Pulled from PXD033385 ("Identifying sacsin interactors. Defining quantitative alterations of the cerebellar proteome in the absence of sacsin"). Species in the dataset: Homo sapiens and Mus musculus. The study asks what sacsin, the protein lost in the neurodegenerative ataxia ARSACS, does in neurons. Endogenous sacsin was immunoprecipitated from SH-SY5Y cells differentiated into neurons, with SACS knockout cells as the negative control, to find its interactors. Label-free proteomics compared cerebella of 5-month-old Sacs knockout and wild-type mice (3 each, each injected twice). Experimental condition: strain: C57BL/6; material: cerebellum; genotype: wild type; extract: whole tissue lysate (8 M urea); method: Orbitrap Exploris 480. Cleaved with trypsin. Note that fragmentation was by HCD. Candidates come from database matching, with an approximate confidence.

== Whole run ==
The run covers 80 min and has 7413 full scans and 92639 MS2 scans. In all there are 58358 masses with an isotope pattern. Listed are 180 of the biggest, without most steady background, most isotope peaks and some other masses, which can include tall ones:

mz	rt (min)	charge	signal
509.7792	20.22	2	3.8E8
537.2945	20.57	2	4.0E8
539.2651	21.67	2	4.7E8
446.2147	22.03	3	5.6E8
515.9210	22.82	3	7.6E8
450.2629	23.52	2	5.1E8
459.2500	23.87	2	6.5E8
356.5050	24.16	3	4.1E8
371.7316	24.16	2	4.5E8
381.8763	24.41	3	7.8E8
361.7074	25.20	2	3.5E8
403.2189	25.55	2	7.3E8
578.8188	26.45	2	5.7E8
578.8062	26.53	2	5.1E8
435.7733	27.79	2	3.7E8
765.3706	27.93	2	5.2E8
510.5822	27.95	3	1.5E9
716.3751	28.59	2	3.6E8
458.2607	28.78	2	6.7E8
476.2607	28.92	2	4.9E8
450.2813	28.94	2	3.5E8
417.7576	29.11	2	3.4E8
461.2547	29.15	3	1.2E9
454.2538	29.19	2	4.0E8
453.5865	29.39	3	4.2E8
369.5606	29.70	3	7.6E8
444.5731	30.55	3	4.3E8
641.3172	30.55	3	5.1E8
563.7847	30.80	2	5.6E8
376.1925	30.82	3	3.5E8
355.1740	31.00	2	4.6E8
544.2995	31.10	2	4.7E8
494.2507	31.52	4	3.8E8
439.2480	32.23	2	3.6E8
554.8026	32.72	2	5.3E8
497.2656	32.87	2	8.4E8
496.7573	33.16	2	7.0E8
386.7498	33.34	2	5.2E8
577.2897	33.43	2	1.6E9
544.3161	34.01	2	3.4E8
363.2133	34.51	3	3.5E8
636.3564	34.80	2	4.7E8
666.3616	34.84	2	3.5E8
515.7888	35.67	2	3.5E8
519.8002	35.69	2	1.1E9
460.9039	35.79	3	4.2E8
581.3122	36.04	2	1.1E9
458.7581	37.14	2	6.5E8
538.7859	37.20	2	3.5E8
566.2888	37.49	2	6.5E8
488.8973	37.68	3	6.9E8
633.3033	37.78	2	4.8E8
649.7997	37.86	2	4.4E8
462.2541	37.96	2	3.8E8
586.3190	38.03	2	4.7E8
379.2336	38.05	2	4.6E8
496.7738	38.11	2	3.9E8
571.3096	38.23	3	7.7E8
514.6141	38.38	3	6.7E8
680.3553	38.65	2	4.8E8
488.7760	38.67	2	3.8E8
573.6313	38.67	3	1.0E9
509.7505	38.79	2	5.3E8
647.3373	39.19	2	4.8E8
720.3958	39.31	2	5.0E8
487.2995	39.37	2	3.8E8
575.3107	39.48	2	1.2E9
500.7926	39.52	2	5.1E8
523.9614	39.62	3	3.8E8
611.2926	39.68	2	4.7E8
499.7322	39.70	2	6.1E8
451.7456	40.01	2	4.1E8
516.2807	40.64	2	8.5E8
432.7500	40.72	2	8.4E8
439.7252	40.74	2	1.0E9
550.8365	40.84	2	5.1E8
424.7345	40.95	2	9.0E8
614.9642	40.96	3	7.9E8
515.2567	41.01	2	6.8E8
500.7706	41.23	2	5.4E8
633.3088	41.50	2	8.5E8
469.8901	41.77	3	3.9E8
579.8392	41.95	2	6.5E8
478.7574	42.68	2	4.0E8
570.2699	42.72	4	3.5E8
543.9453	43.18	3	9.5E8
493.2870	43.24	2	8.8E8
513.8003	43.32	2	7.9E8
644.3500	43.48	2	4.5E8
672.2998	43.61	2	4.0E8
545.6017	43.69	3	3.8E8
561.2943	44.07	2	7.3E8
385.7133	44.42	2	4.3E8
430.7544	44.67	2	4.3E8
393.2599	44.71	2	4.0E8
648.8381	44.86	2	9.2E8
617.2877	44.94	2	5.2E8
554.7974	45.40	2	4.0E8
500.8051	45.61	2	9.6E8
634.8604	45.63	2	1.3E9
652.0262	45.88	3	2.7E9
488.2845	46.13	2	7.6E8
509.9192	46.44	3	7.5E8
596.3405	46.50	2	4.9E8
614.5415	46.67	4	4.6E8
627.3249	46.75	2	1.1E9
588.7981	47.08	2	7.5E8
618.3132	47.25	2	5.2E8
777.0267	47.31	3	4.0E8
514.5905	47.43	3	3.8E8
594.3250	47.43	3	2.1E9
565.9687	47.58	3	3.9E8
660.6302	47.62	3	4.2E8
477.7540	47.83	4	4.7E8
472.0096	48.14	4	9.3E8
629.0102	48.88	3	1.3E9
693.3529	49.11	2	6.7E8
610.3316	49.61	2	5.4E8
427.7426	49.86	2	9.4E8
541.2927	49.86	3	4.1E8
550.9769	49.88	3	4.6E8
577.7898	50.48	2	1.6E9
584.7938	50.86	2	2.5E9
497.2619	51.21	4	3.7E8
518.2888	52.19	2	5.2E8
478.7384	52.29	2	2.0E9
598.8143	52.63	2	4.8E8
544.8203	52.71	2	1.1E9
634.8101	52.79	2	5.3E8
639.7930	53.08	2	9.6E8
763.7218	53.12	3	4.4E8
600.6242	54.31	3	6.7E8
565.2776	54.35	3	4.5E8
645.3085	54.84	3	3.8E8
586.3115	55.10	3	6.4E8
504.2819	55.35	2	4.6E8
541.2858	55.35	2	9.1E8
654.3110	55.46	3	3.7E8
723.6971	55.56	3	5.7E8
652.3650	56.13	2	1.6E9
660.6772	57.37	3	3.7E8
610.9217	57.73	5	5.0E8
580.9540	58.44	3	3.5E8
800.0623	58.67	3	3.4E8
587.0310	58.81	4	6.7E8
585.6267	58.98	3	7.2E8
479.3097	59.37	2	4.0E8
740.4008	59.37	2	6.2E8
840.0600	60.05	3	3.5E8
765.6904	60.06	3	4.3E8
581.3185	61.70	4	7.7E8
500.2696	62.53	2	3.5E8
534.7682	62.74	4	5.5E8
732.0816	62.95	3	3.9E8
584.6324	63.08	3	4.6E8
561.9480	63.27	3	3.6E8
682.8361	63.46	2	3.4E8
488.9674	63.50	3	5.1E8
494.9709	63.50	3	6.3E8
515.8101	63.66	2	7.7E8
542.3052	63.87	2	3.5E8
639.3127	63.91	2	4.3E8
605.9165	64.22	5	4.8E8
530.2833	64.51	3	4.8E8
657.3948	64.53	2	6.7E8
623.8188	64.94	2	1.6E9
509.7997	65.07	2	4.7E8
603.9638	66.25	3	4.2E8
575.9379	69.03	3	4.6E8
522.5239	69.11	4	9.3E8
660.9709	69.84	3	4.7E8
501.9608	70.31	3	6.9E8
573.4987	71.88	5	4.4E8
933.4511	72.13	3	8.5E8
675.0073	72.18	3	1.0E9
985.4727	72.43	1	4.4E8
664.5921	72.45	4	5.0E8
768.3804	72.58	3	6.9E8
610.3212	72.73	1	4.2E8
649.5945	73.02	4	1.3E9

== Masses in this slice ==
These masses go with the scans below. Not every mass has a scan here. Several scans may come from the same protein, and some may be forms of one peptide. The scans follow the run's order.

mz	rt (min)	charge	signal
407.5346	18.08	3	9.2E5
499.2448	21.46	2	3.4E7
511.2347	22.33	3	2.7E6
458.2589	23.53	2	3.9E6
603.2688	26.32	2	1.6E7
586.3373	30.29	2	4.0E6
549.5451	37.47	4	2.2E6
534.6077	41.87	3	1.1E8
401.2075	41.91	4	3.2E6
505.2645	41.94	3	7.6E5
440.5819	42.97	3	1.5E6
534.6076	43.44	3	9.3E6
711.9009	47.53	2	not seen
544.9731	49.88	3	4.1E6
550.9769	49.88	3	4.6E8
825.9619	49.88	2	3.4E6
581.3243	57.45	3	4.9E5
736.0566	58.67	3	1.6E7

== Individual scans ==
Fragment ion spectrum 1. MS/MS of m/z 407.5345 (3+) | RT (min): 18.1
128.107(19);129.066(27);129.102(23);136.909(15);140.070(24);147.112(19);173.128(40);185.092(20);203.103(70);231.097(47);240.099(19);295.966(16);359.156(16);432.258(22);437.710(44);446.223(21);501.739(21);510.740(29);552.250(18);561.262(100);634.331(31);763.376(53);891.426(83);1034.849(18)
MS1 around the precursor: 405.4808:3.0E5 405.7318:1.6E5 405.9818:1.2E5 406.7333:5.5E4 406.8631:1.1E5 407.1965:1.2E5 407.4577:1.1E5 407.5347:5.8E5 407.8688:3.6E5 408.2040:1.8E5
Putative peptide: VTEQEW[Oxidation]REK
Chance of being right: 0.90
Competing matches: -
From: Clathrin light chain B (Cltb, Q6IRU5)
Peak assignments:
ion	m/z
y1-H2O	129.102
y1	147.112
a2	173.128
internal TE-CO	203.103
internal TE	231.097
internal TEQ	359.156
y3	432.258
y6-NH3²⁺	437.710
y6²⁺	446.223
y7-H2O²⁺	501.739
y7²⁺	510.740
y8-H2O²⁺	552.250
y8²⁺	561.262
y4	634.331
y5	763.376
y6	891.426

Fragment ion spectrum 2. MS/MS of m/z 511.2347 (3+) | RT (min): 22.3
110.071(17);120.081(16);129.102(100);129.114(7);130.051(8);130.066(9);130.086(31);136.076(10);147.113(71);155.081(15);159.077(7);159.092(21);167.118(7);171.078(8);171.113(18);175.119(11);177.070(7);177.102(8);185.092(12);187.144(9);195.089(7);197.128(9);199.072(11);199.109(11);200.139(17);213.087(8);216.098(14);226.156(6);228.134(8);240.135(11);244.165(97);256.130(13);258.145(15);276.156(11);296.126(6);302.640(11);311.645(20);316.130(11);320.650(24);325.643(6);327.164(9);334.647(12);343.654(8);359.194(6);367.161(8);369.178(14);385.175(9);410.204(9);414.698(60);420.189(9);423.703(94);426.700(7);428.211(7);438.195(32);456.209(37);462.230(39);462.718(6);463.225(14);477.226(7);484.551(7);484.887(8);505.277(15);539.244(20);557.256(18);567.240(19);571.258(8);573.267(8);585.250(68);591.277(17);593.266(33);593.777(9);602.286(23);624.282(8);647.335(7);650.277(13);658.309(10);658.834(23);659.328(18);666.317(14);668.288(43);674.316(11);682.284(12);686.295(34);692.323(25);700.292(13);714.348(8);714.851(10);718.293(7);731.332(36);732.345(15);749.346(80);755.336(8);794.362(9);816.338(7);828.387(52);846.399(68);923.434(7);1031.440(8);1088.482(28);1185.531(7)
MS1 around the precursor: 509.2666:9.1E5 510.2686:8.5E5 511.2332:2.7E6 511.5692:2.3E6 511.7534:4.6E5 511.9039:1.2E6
Putative peptide: ESKE[Dehydrated]ETPGTEWEK
Chance of being right: 0.60
Competing matches: ESKEE[Dehydrated]TPGTEWEK, 0.15; ES[Dehydrated]KEETPGTEWEK, 0.05
Positional isomers that this scan does not fully resolve.
From: Clathrin light chain B (Cltb, Q6IRU5)
Peak assignments (first sequence):
ion	m/z
y1-H2O	129.102
y2-NH3²⁺	130.066
y1-NH3	130.086
y1	147.113
internal PG	155.081
internal GT	159.077
Imm-W	159.092
internal TP-CO	171.113
b2-H2O	199.072
internal TP	199.109
internal KE[Dehydrated]	240.135
internal TPG	256.130
y2-H2O	258.145
y2	276.156
internal EW	316.130
b3-H2O	327.164
b6-H2O²⁺	334.647
b6²⁺	343.654
internal KE[Dehydrated]E	369.178
internal ETPG	385.175
y7-H2O²⁺	414.698
y7²⁺	423.703
a4	428.211
b4-H2O	438.195
b4	456.209
y3	462.230
a5	557.256
b5-H2O	567.240
y4-H2O	573.267
b5	585.250
y4	591.277
y11²⁺	658.309
b6-H2O	668.288
y5-H2O	674.316
b6	686.295
y5	692.323
internal PGTEWE	700.292
y6-H2O	731.332
y6	749.346
y7-H2O	828.387
y7	846.399

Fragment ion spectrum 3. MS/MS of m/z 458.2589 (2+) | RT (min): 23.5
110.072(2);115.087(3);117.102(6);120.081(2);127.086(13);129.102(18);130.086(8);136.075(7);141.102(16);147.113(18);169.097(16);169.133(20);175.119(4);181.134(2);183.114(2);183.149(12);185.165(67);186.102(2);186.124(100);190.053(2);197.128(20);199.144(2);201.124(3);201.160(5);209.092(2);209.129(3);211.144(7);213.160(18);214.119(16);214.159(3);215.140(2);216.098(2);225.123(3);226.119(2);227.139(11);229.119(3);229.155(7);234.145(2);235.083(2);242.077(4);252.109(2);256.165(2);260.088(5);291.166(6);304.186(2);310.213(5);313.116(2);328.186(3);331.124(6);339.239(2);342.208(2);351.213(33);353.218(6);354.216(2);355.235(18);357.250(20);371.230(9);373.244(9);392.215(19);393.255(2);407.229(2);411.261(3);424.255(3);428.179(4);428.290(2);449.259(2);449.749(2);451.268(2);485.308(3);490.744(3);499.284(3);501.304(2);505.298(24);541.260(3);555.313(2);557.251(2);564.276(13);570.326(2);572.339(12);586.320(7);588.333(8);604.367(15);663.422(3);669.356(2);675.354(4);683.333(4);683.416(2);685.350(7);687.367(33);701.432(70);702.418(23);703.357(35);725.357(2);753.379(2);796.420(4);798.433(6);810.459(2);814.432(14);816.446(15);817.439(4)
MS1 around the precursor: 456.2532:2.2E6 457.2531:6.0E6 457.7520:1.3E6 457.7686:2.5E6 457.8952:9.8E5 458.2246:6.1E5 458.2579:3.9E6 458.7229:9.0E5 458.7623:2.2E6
Putative peptide: unassigned

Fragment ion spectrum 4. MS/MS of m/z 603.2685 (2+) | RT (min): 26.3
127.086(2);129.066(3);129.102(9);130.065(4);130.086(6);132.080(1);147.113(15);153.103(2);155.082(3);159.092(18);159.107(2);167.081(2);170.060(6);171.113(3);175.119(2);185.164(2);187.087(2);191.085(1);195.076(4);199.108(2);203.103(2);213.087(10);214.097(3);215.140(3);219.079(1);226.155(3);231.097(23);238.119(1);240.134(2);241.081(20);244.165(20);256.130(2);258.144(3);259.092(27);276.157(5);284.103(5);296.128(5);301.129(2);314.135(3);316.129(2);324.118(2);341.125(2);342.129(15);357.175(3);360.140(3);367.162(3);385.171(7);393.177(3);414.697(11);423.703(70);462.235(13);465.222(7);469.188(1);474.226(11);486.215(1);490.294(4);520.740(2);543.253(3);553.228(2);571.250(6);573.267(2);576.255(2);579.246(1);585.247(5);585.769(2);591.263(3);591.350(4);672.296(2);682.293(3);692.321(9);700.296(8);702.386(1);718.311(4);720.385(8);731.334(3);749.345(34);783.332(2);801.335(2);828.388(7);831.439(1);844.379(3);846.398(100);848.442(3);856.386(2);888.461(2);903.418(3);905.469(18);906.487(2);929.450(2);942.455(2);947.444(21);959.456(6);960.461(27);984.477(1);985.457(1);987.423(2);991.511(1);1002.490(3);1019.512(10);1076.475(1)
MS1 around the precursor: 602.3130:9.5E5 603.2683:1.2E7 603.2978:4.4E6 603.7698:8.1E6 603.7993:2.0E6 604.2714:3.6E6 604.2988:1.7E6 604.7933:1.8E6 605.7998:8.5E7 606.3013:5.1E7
Putative peptide: EETPGTEWEK
Chance of being right: 0.99
Competing matches: -
From: Clathrin light chain B (Cltb, Q6IRU5)
Peak assignments:
ion	m/z
internal PG-CO	127.086
y1-H2O	129.102
y1-NH3	130.086
y1	147.113
internal PG	155.082
Imm-W	159.092
internal TP-CO	171.113
internal TP	199.108
a2	231.097
internal TPG-H2O	238.119
b2-H2O	241.081
internal TPG	256.130
y2-H2O	258.144
b2	259.092
y2	276.157
internal EW	316.129
b3-H2O	342.129
internal TPGT	357.175
b3	360.140
internal ETPG	385.171
y7-H2O²⁺	414.697
y7²⁺	423.703
y3	462.235
y8-H2O²⁺	465.222
y8²⁺	474.226
internal PGTEW	571.250
y4-H2O	573.267
y5	692.321
internal PGTEWE	700.296
y6-H2O	731.334
y6	749.345
y7-H2O	828.388
y7	846.398
y8	947.444

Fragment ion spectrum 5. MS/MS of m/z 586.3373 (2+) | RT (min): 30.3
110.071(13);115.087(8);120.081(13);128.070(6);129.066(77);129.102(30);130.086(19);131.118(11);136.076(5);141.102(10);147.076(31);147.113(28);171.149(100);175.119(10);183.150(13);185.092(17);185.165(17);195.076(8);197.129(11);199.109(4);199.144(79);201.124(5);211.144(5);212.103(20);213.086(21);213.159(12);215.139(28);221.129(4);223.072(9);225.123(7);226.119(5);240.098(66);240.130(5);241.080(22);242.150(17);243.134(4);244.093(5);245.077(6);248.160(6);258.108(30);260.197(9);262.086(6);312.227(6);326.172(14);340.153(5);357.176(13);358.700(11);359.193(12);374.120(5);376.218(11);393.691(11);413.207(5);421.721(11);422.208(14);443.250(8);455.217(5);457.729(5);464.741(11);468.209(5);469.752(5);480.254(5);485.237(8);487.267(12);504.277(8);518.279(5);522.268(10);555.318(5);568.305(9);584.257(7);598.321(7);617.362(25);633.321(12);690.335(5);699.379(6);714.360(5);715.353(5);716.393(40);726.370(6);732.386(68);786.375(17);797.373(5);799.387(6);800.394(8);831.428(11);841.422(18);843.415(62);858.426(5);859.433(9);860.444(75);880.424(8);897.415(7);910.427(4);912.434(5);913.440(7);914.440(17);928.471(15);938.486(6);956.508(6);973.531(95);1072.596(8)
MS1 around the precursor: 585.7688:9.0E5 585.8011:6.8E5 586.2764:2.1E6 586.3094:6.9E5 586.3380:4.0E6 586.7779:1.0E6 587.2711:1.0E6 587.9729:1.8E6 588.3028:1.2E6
Putative peptide: VVIQDLQQTK
Chance of being right: 0.99
Competing matches: -
From: SH3 and multiple ankyrin repeat domains 2 (Shank2, D3Z5K8)
Peak assignments:
ion	m/z
y1-H2O	129.102
y1-NH3	130.086
y1	147.113
a2	171.149
internal VI-CO	185.165
b2	199.144
internal VI	213.159
internal IQ	242.150
internal QD	244.093
y2	248.160
b3	312.227
internal IQD	357.176
y3-NH3	359.193
y3	376.218
y7-H2O²⁺	421.721
y7-NH3²⁺	422.208
internal QDLQ	485.237
y8²⁺	487.267
y4	504.277
b5	555.318
y5	617.362
y6-NH3	715.353
y6	732.386
y7-NH3	843.415
y7	860.444
y8-NH3	956.508
y8	973.531
y9	1072.596

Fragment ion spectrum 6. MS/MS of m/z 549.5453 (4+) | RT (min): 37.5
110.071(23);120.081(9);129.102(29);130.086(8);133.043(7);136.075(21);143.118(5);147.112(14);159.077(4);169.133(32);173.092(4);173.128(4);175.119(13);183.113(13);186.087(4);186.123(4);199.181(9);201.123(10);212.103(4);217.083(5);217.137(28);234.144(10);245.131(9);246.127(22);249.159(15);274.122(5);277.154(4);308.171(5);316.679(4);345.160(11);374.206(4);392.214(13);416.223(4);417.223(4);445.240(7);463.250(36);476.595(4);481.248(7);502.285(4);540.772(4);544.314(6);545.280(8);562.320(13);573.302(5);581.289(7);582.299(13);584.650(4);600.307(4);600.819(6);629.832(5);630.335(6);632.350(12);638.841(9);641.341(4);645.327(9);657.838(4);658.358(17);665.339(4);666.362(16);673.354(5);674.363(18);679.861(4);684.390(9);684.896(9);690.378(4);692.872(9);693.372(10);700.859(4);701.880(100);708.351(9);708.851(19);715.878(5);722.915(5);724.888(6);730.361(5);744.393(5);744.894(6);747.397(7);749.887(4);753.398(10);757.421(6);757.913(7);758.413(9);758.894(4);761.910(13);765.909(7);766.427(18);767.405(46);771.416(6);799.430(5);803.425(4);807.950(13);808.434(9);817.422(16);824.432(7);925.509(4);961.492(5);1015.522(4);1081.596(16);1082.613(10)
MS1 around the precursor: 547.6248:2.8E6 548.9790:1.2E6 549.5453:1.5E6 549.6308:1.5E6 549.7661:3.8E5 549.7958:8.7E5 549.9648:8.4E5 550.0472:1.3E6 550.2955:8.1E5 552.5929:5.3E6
Putative peptide: C[Carbamidomethyl]LAVHPDRITIATGQVAGTSK
Chance of being right: 0.99
Competing matches: -
From: Echinoderm microtubule-associated protein-like 1 (Eml1, Q05BC3)
Peak assignments:
ion	m/z
Imm-H	110.071
y1-H2O	129.102
y1-NH3	130.086
a1	133.043
y1	147.112
y2	234.144
a2	246.127
b2	274.122
internal AVH	308.171
b3	345.160
y8²⁺	374.206
y4	392.214
y5-H2O	445.240
y5	463.250
y6-H2O	544.314
b15³⁺	545.280
y6	562.320
b10-H2O²⁺	573.302
b5	581.289
b10²⁺	582.299
y17³⁺	584.650
b11-H2O²⁺	629.832
b11-NH3²⁺	630.335
b11²⁺	638.841
y7-NH3	673.354
b12²⁺	674.363
y7	690.378
b13-H2O²⁺	715.878
b13²⁺	724.888
b14-H2O²⁺	744.393
b14-NH3²⁺	744.894
y8	747.397
b14²⁺	753.398
y16-NH3²⁺	799.430
y16²⁺	807.950
b15²⁺	817.422

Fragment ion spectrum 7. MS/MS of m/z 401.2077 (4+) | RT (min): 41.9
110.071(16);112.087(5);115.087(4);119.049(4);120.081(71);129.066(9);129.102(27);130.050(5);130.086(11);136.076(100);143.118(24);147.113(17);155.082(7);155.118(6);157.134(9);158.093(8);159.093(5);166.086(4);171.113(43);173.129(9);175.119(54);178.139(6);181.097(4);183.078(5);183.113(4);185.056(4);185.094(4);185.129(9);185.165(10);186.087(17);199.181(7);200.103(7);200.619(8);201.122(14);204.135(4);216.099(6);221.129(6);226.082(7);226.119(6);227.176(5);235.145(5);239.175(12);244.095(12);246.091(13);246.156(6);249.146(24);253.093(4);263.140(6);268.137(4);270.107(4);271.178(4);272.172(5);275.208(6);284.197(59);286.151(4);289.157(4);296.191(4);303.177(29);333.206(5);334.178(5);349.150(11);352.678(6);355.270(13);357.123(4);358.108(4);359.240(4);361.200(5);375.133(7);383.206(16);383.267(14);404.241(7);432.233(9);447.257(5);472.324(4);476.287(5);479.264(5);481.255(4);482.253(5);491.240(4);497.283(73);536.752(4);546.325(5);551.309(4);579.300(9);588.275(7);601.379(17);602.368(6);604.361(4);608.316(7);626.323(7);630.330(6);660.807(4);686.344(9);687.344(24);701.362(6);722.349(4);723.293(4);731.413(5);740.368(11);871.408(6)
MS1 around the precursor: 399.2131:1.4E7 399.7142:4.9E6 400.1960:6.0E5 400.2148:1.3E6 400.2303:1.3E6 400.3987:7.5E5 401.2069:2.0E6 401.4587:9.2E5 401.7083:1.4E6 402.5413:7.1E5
Putative peptide: VALVYGQMNEPPGAR
Chance of being right: 0.99
Competing matches: -
From: ATP synthase F(1) complex catalytic subunit beta, mitochondrial (Atp5f1b, P56480)
Peak assignments:
ion	m/z
Imm-R-NH3	112.087
internal GA	129.066
Imm-Y	136.076
a2	143.118
internal PG	155.082
internal AL-CO	157.134
y1-NH3	158.093
b2	171.113
y1	175.119
internal AL	185.129
internal GQ	186.087
y4²⁺	200.619
internal PGA	226.119
internal VY-CO	235.145
internal MN	246.091
y2	246.156
y5²⁺	249.146
internal VY	263.140
b3	284.197
y3-NH3	286.151
y3	303.177
internal YGQ	349.150
a4	355.270
internal MNE-H2O	357.123
internal MNE	375.133
y4-NH3	383.206
b4	383.267
internal ALVY	447.257
y5	497.283
b5	546.325
y6-H2O	608.316
y6	626.323
b7	731.413
y7	740.368
y8	871.408

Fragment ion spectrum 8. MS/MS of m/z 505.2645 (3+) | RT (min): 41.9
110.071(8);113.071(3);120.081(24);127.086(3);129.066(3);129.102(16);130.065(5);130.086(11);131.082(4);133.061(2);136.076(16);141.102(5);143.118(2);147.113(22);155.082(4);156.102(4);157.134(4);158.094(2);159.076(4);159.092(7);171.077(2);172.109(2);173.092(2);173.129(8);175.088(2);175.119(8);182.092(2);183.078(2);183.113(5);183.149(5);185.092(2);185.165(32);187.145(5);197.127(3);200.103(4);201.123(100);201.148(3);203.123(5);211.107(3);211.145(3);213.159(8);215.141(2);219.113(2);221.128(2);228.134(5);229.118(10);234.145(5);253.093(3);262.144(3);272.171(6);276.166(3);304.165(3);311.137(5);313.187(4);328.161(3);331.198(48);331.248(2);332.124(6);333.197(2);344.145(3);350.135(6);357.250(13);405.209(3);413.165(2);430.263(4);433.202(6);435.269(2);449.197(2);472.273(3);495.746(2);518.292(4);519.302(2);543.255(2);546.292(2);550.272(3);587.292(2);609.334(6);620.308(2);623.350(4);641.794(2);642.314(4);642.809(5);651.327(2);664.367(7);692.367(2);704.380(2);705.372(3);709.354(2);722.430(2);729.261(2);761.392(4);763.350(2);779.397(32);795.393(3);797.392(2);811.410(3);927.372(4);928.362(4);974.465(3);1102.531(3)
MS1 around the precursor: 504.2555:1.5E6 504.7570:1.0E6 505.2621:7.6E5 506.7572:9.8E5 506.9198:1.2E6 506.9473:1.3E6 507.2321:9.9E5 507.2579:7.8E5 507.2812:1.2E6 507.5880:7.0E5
Putative peptide: LVQAQYW[Oxidation]HDPIK
Chance of being right: 0.75
Competing matches: -
From: Palmitoyl-protein thioesterase 1 (Ppt1, O88531), if the peptide is right
Peak assignments:
ion	m/z
Imm-H	110.071
y1-H2O	129.102
y1-NH3	130.086
Imm-Y	136.076
y1	147.113
Imm-W	159.092
a2	185.165
b2	213.159
internal QAQ	328.161
y3	357.250
y4	472.273
y8-NH3²⁺	543.255
y9²⁺	587.292
y5	609.334
y10-H2O²⁺	642.314
y10-NH3²⁺	642.809
y6	811.410
y7	974.465
y8	1102.531

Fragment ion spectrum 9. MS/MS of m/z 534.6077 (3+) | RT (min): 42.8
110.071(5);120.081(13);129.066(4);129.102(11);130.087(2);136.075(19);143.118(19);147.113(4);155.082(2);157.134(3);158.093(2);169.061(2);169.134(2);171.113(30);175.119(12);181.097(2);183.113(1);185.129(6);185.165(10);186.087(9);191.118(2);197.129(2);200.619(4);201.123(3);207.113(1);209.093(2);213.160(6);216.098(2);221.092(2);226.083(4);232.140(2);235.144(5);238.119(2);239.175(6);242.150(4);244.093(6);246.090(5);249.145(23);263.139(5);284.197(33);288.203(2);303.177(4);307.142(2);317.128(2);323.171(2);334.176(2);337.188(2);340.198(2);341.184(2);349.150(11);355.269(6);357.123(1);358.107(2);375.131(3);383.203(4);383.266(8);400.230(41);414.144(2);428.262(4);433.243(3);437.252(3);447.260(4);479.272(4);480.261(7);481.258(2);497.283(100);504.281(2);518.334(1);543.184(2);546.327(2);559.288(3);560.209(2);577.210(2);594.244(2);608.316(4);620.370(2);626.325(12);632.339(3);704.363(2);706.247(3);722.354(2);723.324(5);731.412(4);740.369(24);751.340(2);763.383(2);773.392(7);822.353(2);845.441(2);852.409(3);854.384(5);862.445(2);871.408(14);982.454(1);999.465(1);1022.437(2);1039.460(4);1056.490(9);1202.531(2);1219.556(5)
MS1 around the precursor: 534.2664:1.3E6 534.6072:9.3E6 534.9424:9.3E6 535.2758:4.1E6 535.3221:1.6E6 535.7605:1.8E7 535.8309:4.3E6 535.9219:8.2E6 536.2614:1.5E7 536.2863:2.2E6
Same neutral mass as scan 7, in a different charge state. The peaks in common include that scan's y1, y3, y4²⁺, y5, y5²⁺, y6, y7 and y8.
Putative peptide: VALVYGQMNEPPGAR
Chance of being right: 0.99
Competing matches: -
From: ATP synthase F(1) complex catalytic subunit beta, mitochondrial (Atp5f1b, P56480)
Peak assignments:
ion	m/z
internal GA	129.066
Imm-Y	136.075
a2	143.118
internal PG	155.082
internal AL-CO	157.134
y1-NH3	158.093
b2	171.113
y1	175.119
internal AL	185.129
internal LV-CO	185.165
internal GQ	186.087
y4²⁺	200.619
internal LV	213.160
internal NE-CO	216.098
internal YG	221.092
internal NE-H2O	226.083
internal VY-CO	235.144
internal NE	244.093
internal MN	246.090
y5²⁺	249.145
internal VY	263.139
b3	284.197
y3	303.177
internal GQM	317.128
internal PPGA	323.171
internal YGQ	349.150
a4	355.269
internal MNE-H2O	357.123
internal MNE	375.131
y4-NH3	383.203
b4	383.266
y4	400.230
internal LVYG	433.243
internal ALVY	447.260
y5-NH3	480.261
y5	497.283
a5	518.334
b5	546.327
y6-H2O	608.316
y6	626.325
y7-H2O	722.354
b7	731.412
y7	740.369
y8-NH3	854.384
b8	862.445
y8	871.408
y9	999.465
y10-NH3	1039.460
y10	1056.490
y11-NH3	1202.531
y11	1219.556

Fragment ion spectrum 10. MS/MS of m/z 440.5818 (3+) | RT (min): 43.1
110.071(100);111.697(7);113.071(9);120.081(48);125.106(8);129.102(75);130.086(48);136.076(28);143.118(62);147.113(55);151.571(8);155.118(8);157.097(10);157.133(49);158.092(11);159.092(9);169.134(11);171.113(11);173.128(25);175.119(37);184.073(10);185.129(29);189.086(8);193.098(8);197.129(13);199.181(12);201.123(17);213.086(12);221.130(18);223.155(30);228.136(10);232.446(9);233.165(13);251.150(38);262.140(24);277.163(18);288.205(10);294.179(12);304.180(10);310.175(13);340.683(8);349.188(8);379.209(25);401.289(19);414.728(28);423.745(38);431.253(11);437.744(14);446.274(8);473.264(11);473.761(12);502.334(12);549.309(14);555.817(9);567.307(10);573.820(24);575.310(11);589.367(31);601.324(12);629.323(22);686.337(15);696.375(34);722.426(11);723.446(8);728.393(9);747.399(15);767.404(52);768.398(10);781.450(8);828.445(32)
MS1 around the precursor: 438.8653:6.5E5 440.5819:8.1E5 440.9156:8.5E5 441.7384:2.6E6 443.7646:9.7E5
Putative peptide: HLAGLGLT[Dehydrated]EAIDK
Chance of being right: 0.85
Competing matches: -
From: Serpin H1 (Serpinh1, P19324)
Peak assignments:
ion	m/z
Imm-H	110.071
y1-H2O	129.102
y1-NH3	130.086
y1	147.113
a2	223.155
internal GLG	228.136
b2	251.150
y2	262.140
b3-H2O	304.180
b4	379.209
y8²⁺	414.728
b9²⁺	437.744
b10²⁺	473.264
b6	549.309
y5	575.310
y8	828.445

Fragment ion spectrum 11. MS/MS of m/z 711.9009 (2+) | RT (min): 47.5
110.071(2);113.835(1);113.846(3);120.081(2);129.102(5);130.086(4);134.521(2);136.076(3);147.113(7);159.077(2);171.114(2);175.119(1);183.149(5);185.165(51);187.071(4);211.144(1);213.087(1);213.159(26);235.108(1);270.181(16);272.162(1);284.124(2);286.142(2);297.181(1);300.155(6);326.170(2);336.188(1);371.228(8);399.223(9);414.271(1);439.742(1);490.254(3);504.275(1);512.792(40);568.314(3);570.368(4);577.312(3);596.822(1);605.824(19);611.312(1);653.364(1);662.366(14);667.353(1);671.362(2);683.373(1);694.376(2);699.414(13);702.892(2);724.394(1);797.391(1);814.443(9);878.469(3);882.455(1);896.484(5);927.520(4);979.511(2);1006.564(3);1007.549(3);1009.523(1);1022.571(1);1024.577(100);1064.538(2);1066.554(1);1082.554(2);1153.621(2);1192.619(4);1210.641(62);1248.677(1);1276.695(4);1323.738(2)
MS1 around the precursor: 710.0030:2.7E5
Putative peptide: VIGEPIDERGPIK
Chance of being right: 0.99
Competing matches: -
From: ATP synthase F(1) complex catalytic subunit beta, mitochondrial (Atp5f1b, P56480)
Peak assignments:
ion	m/z
y1-H2O	129.102
y1-NH3	130.086
y1	147.113
internal GE-CO	159.077
internal IG	171.114
internal PI-CO	183.149
a2	185.165
internal GE	187.071
internal PI	211.144
b2	213.159
b3	270.181
internal GEP	284.124
internal IGE	300.155
internal PID	326.170
a4	371.228
b4	399.223
y4	414.271
y9-NH3²⁺	504.275
y9²⁺	512.792
y10-H2O²⁺	568.314
y5	570.368
y10²⁺	577.312
y11-H2O²⁺	596.822
y11²⁺	605.824
internal PIDER	611.312
y12-H2O²⁺	653.364
y12²⁺	662.366
y6	699.414
precursor-H2O²⁺	702.892
b7	724.394
y7	814.443
y8	927.520
y9-H2O	1006.564
y9-NH3	1007.549
b9	1009.523
y9	1024.577
b10	1066.554
y10	1153.621
y11	1210.641
b12	1276.695

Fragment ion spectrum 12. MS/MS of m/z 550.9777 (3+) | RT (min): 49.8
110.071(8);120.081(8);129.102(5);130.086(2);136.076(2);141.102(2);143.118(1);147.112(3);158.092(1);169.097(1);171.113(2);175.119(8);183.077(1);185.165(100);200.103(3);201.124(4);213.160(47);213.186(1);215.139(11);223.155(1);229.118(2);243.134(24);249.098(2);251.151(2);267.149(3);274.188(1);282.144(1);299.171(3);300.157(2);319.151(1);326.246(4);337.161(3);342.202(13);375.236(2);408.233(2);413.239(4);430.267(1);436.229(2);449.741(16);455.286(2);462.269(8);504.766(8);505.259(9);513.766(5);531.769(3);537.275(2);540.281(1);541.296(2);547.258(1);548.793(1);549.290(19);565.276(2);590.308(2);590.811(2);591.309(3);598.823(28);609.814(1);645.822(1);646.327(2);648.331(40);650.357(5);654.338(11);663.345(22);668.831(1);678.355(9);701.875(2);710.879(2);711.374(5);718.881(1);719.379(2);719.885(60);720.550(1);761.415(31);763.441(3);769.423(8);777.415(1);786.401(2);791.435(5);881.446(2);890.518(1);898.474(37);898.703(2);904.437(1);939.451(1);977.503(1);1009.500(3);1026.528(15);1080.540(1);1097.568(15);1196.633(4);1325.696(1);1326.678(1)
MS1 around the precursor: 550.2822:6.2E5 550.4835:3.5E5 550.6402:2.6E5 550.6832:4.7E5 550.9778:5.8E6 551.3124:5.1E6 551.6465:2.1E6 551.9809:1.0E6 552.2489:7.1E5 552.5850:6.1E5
Putative peptide: LVLEVAQHLGESTVR
Chance of being right: 0.99
Competing matches: -
From: ATP synthase F(1) complex catalytic subunit beta, mitochondrial (Atp5f1b, P56480)
Peak assignments:
ion	m/z
Imm-H	110.071
internal VA-CO	143.118
y1-NH3	158.092
internal VA	171.113
y1	175.119
a2	185.165
internal AQ	200.103
internal TV	201.124
b2	213.160
internal LE-CO	215.139
internal HL-CO	223.155
internal EV	229.118
internal LE	243.134
internal HL	251.151
y2	274.188
internal EVA-H2O	282.144
internal VAQ	299.171
internal EVA	300.157
b3	326.246
internal AQH	337.161
internal VLE	342.202
y3	375.236
internal LEVA	413.239
internal VAQH	436.229
y8²⁺	449.741
b4	455.286
y4	462.269
y9-H2O²⁺	504.766
y9-NH3²⁺	505.259
y9²⁺	513.766
y10-H2O²⁺	540.281
y10²⁺	549.290
y11-NH3²⁺	590.308
y11-NH3²⁺+i	590.811
y5	591.309
y11²⁺	598.823
y6	648.331
y12-H2O²⁺	654.338
y12²⁺	663.345
y13-H2O²⁺	710.879
y13-NH3²⁺	711.374
y13²⁺	719.885
y7	761.415
y14²⁺	769.423
y8-NH3	881.446
b8	890.518
y8	898.474
y9-NH3	1009.500
y9	1026.528
y10-NH3	1080.540
y10	1097.568
y11	1196.633

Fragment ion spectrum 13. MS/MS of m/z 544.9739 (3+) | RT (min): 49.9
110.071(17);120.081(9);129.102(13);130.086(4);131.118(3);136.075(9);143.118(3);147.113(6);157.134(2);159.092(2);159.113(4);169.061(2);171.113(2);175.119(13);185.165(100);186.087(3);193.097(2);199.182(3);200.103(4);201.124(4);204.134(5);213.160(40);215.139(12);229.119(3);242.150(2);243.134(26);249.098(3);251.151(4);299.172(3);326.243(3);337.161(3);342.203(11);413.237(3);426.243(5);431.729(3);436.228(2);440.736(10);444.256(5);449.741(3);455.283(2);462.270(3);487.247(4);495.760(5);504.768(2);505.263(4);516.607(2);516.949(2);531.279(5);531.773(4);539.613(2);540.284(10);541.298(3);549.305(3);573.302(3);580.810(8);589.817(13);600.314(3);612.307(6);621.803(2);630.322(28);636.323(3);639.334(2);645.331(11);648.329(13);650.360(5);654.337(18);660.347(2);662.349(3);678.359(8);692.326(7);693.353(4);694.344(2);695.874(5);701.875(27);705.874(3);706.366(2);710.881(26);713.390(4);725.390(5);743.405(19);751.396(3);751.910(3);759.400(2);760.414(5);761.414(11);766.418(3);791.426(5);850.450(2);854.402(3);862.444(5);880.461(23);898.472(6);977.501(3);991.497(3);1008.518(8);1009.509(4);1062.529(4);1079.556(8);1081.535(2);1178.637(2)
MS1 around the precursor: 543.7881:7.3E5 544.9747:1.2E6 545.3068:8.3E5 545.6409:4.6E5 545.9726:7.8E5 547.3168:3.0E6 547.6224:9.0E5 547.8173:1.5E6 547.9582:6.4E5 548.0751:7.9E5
Putative peptide: unidentified

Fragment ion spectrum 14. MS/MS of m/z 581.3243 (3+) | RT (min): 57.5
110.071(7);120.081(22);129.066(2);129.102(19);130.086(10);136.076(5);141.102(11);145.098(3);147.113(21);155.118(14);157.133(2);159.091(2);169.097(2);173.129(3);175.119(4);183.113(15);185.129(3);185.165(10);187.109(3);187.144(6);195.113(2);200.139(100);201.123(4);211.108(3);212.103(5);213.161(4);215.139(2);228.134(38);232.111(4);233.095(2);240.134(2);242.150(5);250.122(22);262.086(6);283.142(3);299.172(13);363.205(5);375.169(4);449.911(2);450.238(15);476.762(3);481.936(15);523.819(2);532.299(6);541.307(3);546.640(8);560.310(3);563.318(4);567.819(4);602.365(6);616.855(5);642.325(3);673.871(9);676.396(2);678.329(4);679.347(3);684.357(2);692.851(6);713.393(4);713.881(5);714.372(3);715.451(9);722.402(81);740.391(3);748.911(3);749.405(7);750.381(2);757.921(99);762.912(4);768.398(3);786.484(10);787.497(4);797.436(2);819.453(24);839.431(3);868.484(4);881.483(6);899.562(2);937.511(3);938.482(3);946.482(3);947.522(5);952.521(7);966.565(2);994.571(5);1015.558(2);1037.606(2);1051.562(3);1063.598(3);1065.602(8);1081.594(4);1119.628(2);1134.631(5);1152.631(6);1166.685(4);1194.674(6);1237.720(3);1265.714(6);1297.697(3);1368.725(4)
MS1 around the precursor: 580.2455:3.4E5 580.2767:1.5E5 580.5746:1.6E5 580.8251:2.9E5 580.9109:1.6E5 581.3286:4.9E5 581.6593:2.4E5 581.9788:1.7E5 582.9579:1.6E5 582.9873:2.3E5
Putative peptide: NIAPNISRAEIISLCK
Chance of being right: 0.99
Competing matches: -
From: Serrate RNA effector molecule homolog (Srrt, Q99MR6)
Peak assignments:
ion	m/z
y1-H2O	129.102
y1-NH3	130.086
internal AP-CO	141.102
y1	147.113
internal IA-CO	157.133
internal AP	169.097
internal IS-CO	173.129
internal IS-H2O	183.113
internal IA	185.129
a2	200.139
internal IS	201.123
b2-NH3	211.108
internal PN	212.103
b2	228.134
y2-H2O	232.111
y2-NH3	233.095
y2	250.122
internal APN	283.142
b3	299.172
y3	363.205
y4	450.238
y13³⁺	481.936
y10²⁺	560.310
y5	563.318
y11²⁺	616.855
y12²⁺	673.871
y13-H2O²⁺	713.393
y13-NH3²⁺	713.881
y13²⁺	722.402
y14-H2O²⁺	748.911
y14-NH3²⁺	749.405
y14²⁺	757.921
b9	937.511
y9-NH3	1015.558
y10	1119.628

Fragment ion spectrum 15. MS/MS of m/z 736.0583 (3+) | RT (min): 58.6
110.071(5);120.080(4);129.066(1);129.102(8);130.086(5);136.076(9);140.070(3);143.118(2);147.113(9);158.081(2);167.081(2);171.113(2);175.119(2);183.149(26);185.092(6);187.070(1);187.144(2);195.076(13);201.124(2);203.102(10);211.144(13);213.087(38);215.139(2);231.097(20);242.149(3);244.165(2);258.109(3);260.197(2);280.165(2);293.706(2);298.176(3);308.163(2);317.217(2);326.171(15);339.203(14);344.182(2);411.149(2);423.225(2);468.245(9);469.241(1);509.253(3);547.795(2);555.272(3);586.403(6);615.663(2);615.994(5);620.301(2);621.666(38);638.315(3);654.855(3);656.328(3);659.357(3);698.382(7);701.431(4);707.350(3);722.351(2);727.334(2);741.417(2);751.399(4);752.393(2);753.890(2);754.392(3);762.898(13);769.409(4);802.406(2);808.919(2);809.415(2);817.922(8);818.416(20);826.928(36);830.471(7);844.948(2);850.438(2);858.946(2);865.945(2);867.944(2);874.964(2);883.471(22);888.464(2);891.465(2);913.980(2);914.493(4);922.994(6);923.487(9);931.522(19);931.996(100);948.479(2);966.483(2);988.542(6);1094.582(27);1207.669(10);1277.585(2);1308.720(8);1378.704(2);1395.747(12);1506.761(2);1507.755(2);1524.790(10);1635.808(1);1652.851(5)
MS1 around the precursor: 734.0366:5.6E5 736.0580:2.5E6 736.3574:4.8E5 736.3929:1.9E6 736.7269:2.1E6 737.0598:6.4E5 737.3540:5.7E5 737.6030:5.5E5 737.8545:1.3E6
Putative peptide: ETIPLQESTLYTEDRLGLK
Chance of being right: 0.99
Competing matches: -
From: Palmitoyl-protein thioesterase 1 (Ppt1, O88531)
Peak assignments:
ion	m/z
y1-H2O	129.102
y1-NH3	130.086
Imm-Y	136.076
internal LG-CO	143.118
y1	147.113
internal LG	171.113
internal IP-CO	183.149
internal TI-CO	187.144
a2	203.102
internal IP	211.144
b2-H2O	213.087
internal TI	215.139
b2	231.097
internal LQ	242.149
internal QE	258.109
y2	260.197
y5²⁺	293.706
y3	317.217
b3-H2O	326.171
internal PLQ	339.203
b3	344.182
b4-H2O	423.225
internal PLQE	468.245
y9²⁺	547.795
y5	586.403
y16³⁺	621.666
y11²⁺	654.855
internal PLQEST	656.328
y17³⁺	659.357
y12²⁺	698.382
y6	701.431
y13-H2O²⁺	753.890
y13-NH3²⁺	754.392
y13²⁺	762.898
y14-H2O²⁺	817.922
y14-NH3²⁺	818.416
y14²⁺	826.928
y7	830.471
y15-NH3²⁺	874.964
y15²⁺	883.471
y8-NH3	914.493
y16-H2O²⁺	922.994
y16-NH3²⁺	923.487
y8	931.522
y16²⁺	931.996
y17²⁺	988.542
y9	1094.582
y10	1207.669
y11	1308.720
y12	1395.747
y13-NH3	1507.755
y13	1524.790
y14-NH3	1635.808
y14	1652.851

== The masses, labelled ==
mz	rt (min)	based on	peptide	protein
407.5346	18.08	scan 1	VTEQEW[Oxidation]REK	Cltb
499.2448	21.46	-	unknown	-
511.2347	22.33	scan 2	ESKE[Dehydrated]ETPGTEWEK (site uncertain)	Cltb
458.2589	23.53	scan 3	unknown	-
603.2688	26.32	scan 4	EETPGTEWEK	Cltb
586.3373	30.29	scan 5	VVIQDLQQTK	Shank2
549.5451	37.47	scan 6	C[Carbamidomethyl]LAVHPDRITIATGQVAGTSK	Eml1
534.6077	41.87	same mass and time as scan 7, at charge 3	VALVYGQMNEPPGAR	Atp5f1b
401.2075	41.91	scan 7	VALVYGQMNEPPGAR	Atp5f1b
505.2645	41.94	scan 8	LVQAQYW[Oxidation]HDPIK (uncertain)	Ppt1, if the peptide is right
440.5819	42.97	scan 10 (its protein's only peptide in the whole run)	HLAGLGLT[Dehydrated]EAIDK	Serpinh1 (rests on one peptide)
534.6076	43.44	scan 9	VALVYGQMNEPPGAR	Atp5f1b
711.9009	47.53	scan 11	VIGEPIDERGPIK	Atp5f1b
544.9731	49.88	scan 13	unknown	-
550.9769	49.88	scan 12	LVLEVAQHLGESTVR	Atp5f1b
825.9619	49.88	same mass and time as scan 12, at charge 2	LVLEVAQHLGESTVR	Atp5f1b
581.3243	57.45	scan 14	NIAPNISRAEIISLCK	Srrt
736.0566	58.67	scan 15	ETIPLQESTLYTEDRLGLK	Ppt1

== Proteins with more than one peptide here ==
- Scans 1, 2 and 4: 3 peptides of Clathrin light chain B (Cltb, Q6IRU5). These scans cover residues 123-131 and 182-194 of its 229 residues.
- Scans 7, 9, 11 and 12: 3 peptides of ATP synthase F(1) complex catalytic subunit beta, mitochondrial (Atp5f1b, P56480). These scans cover residues 95-109, 147-159 and 265-279 of its 529 residues.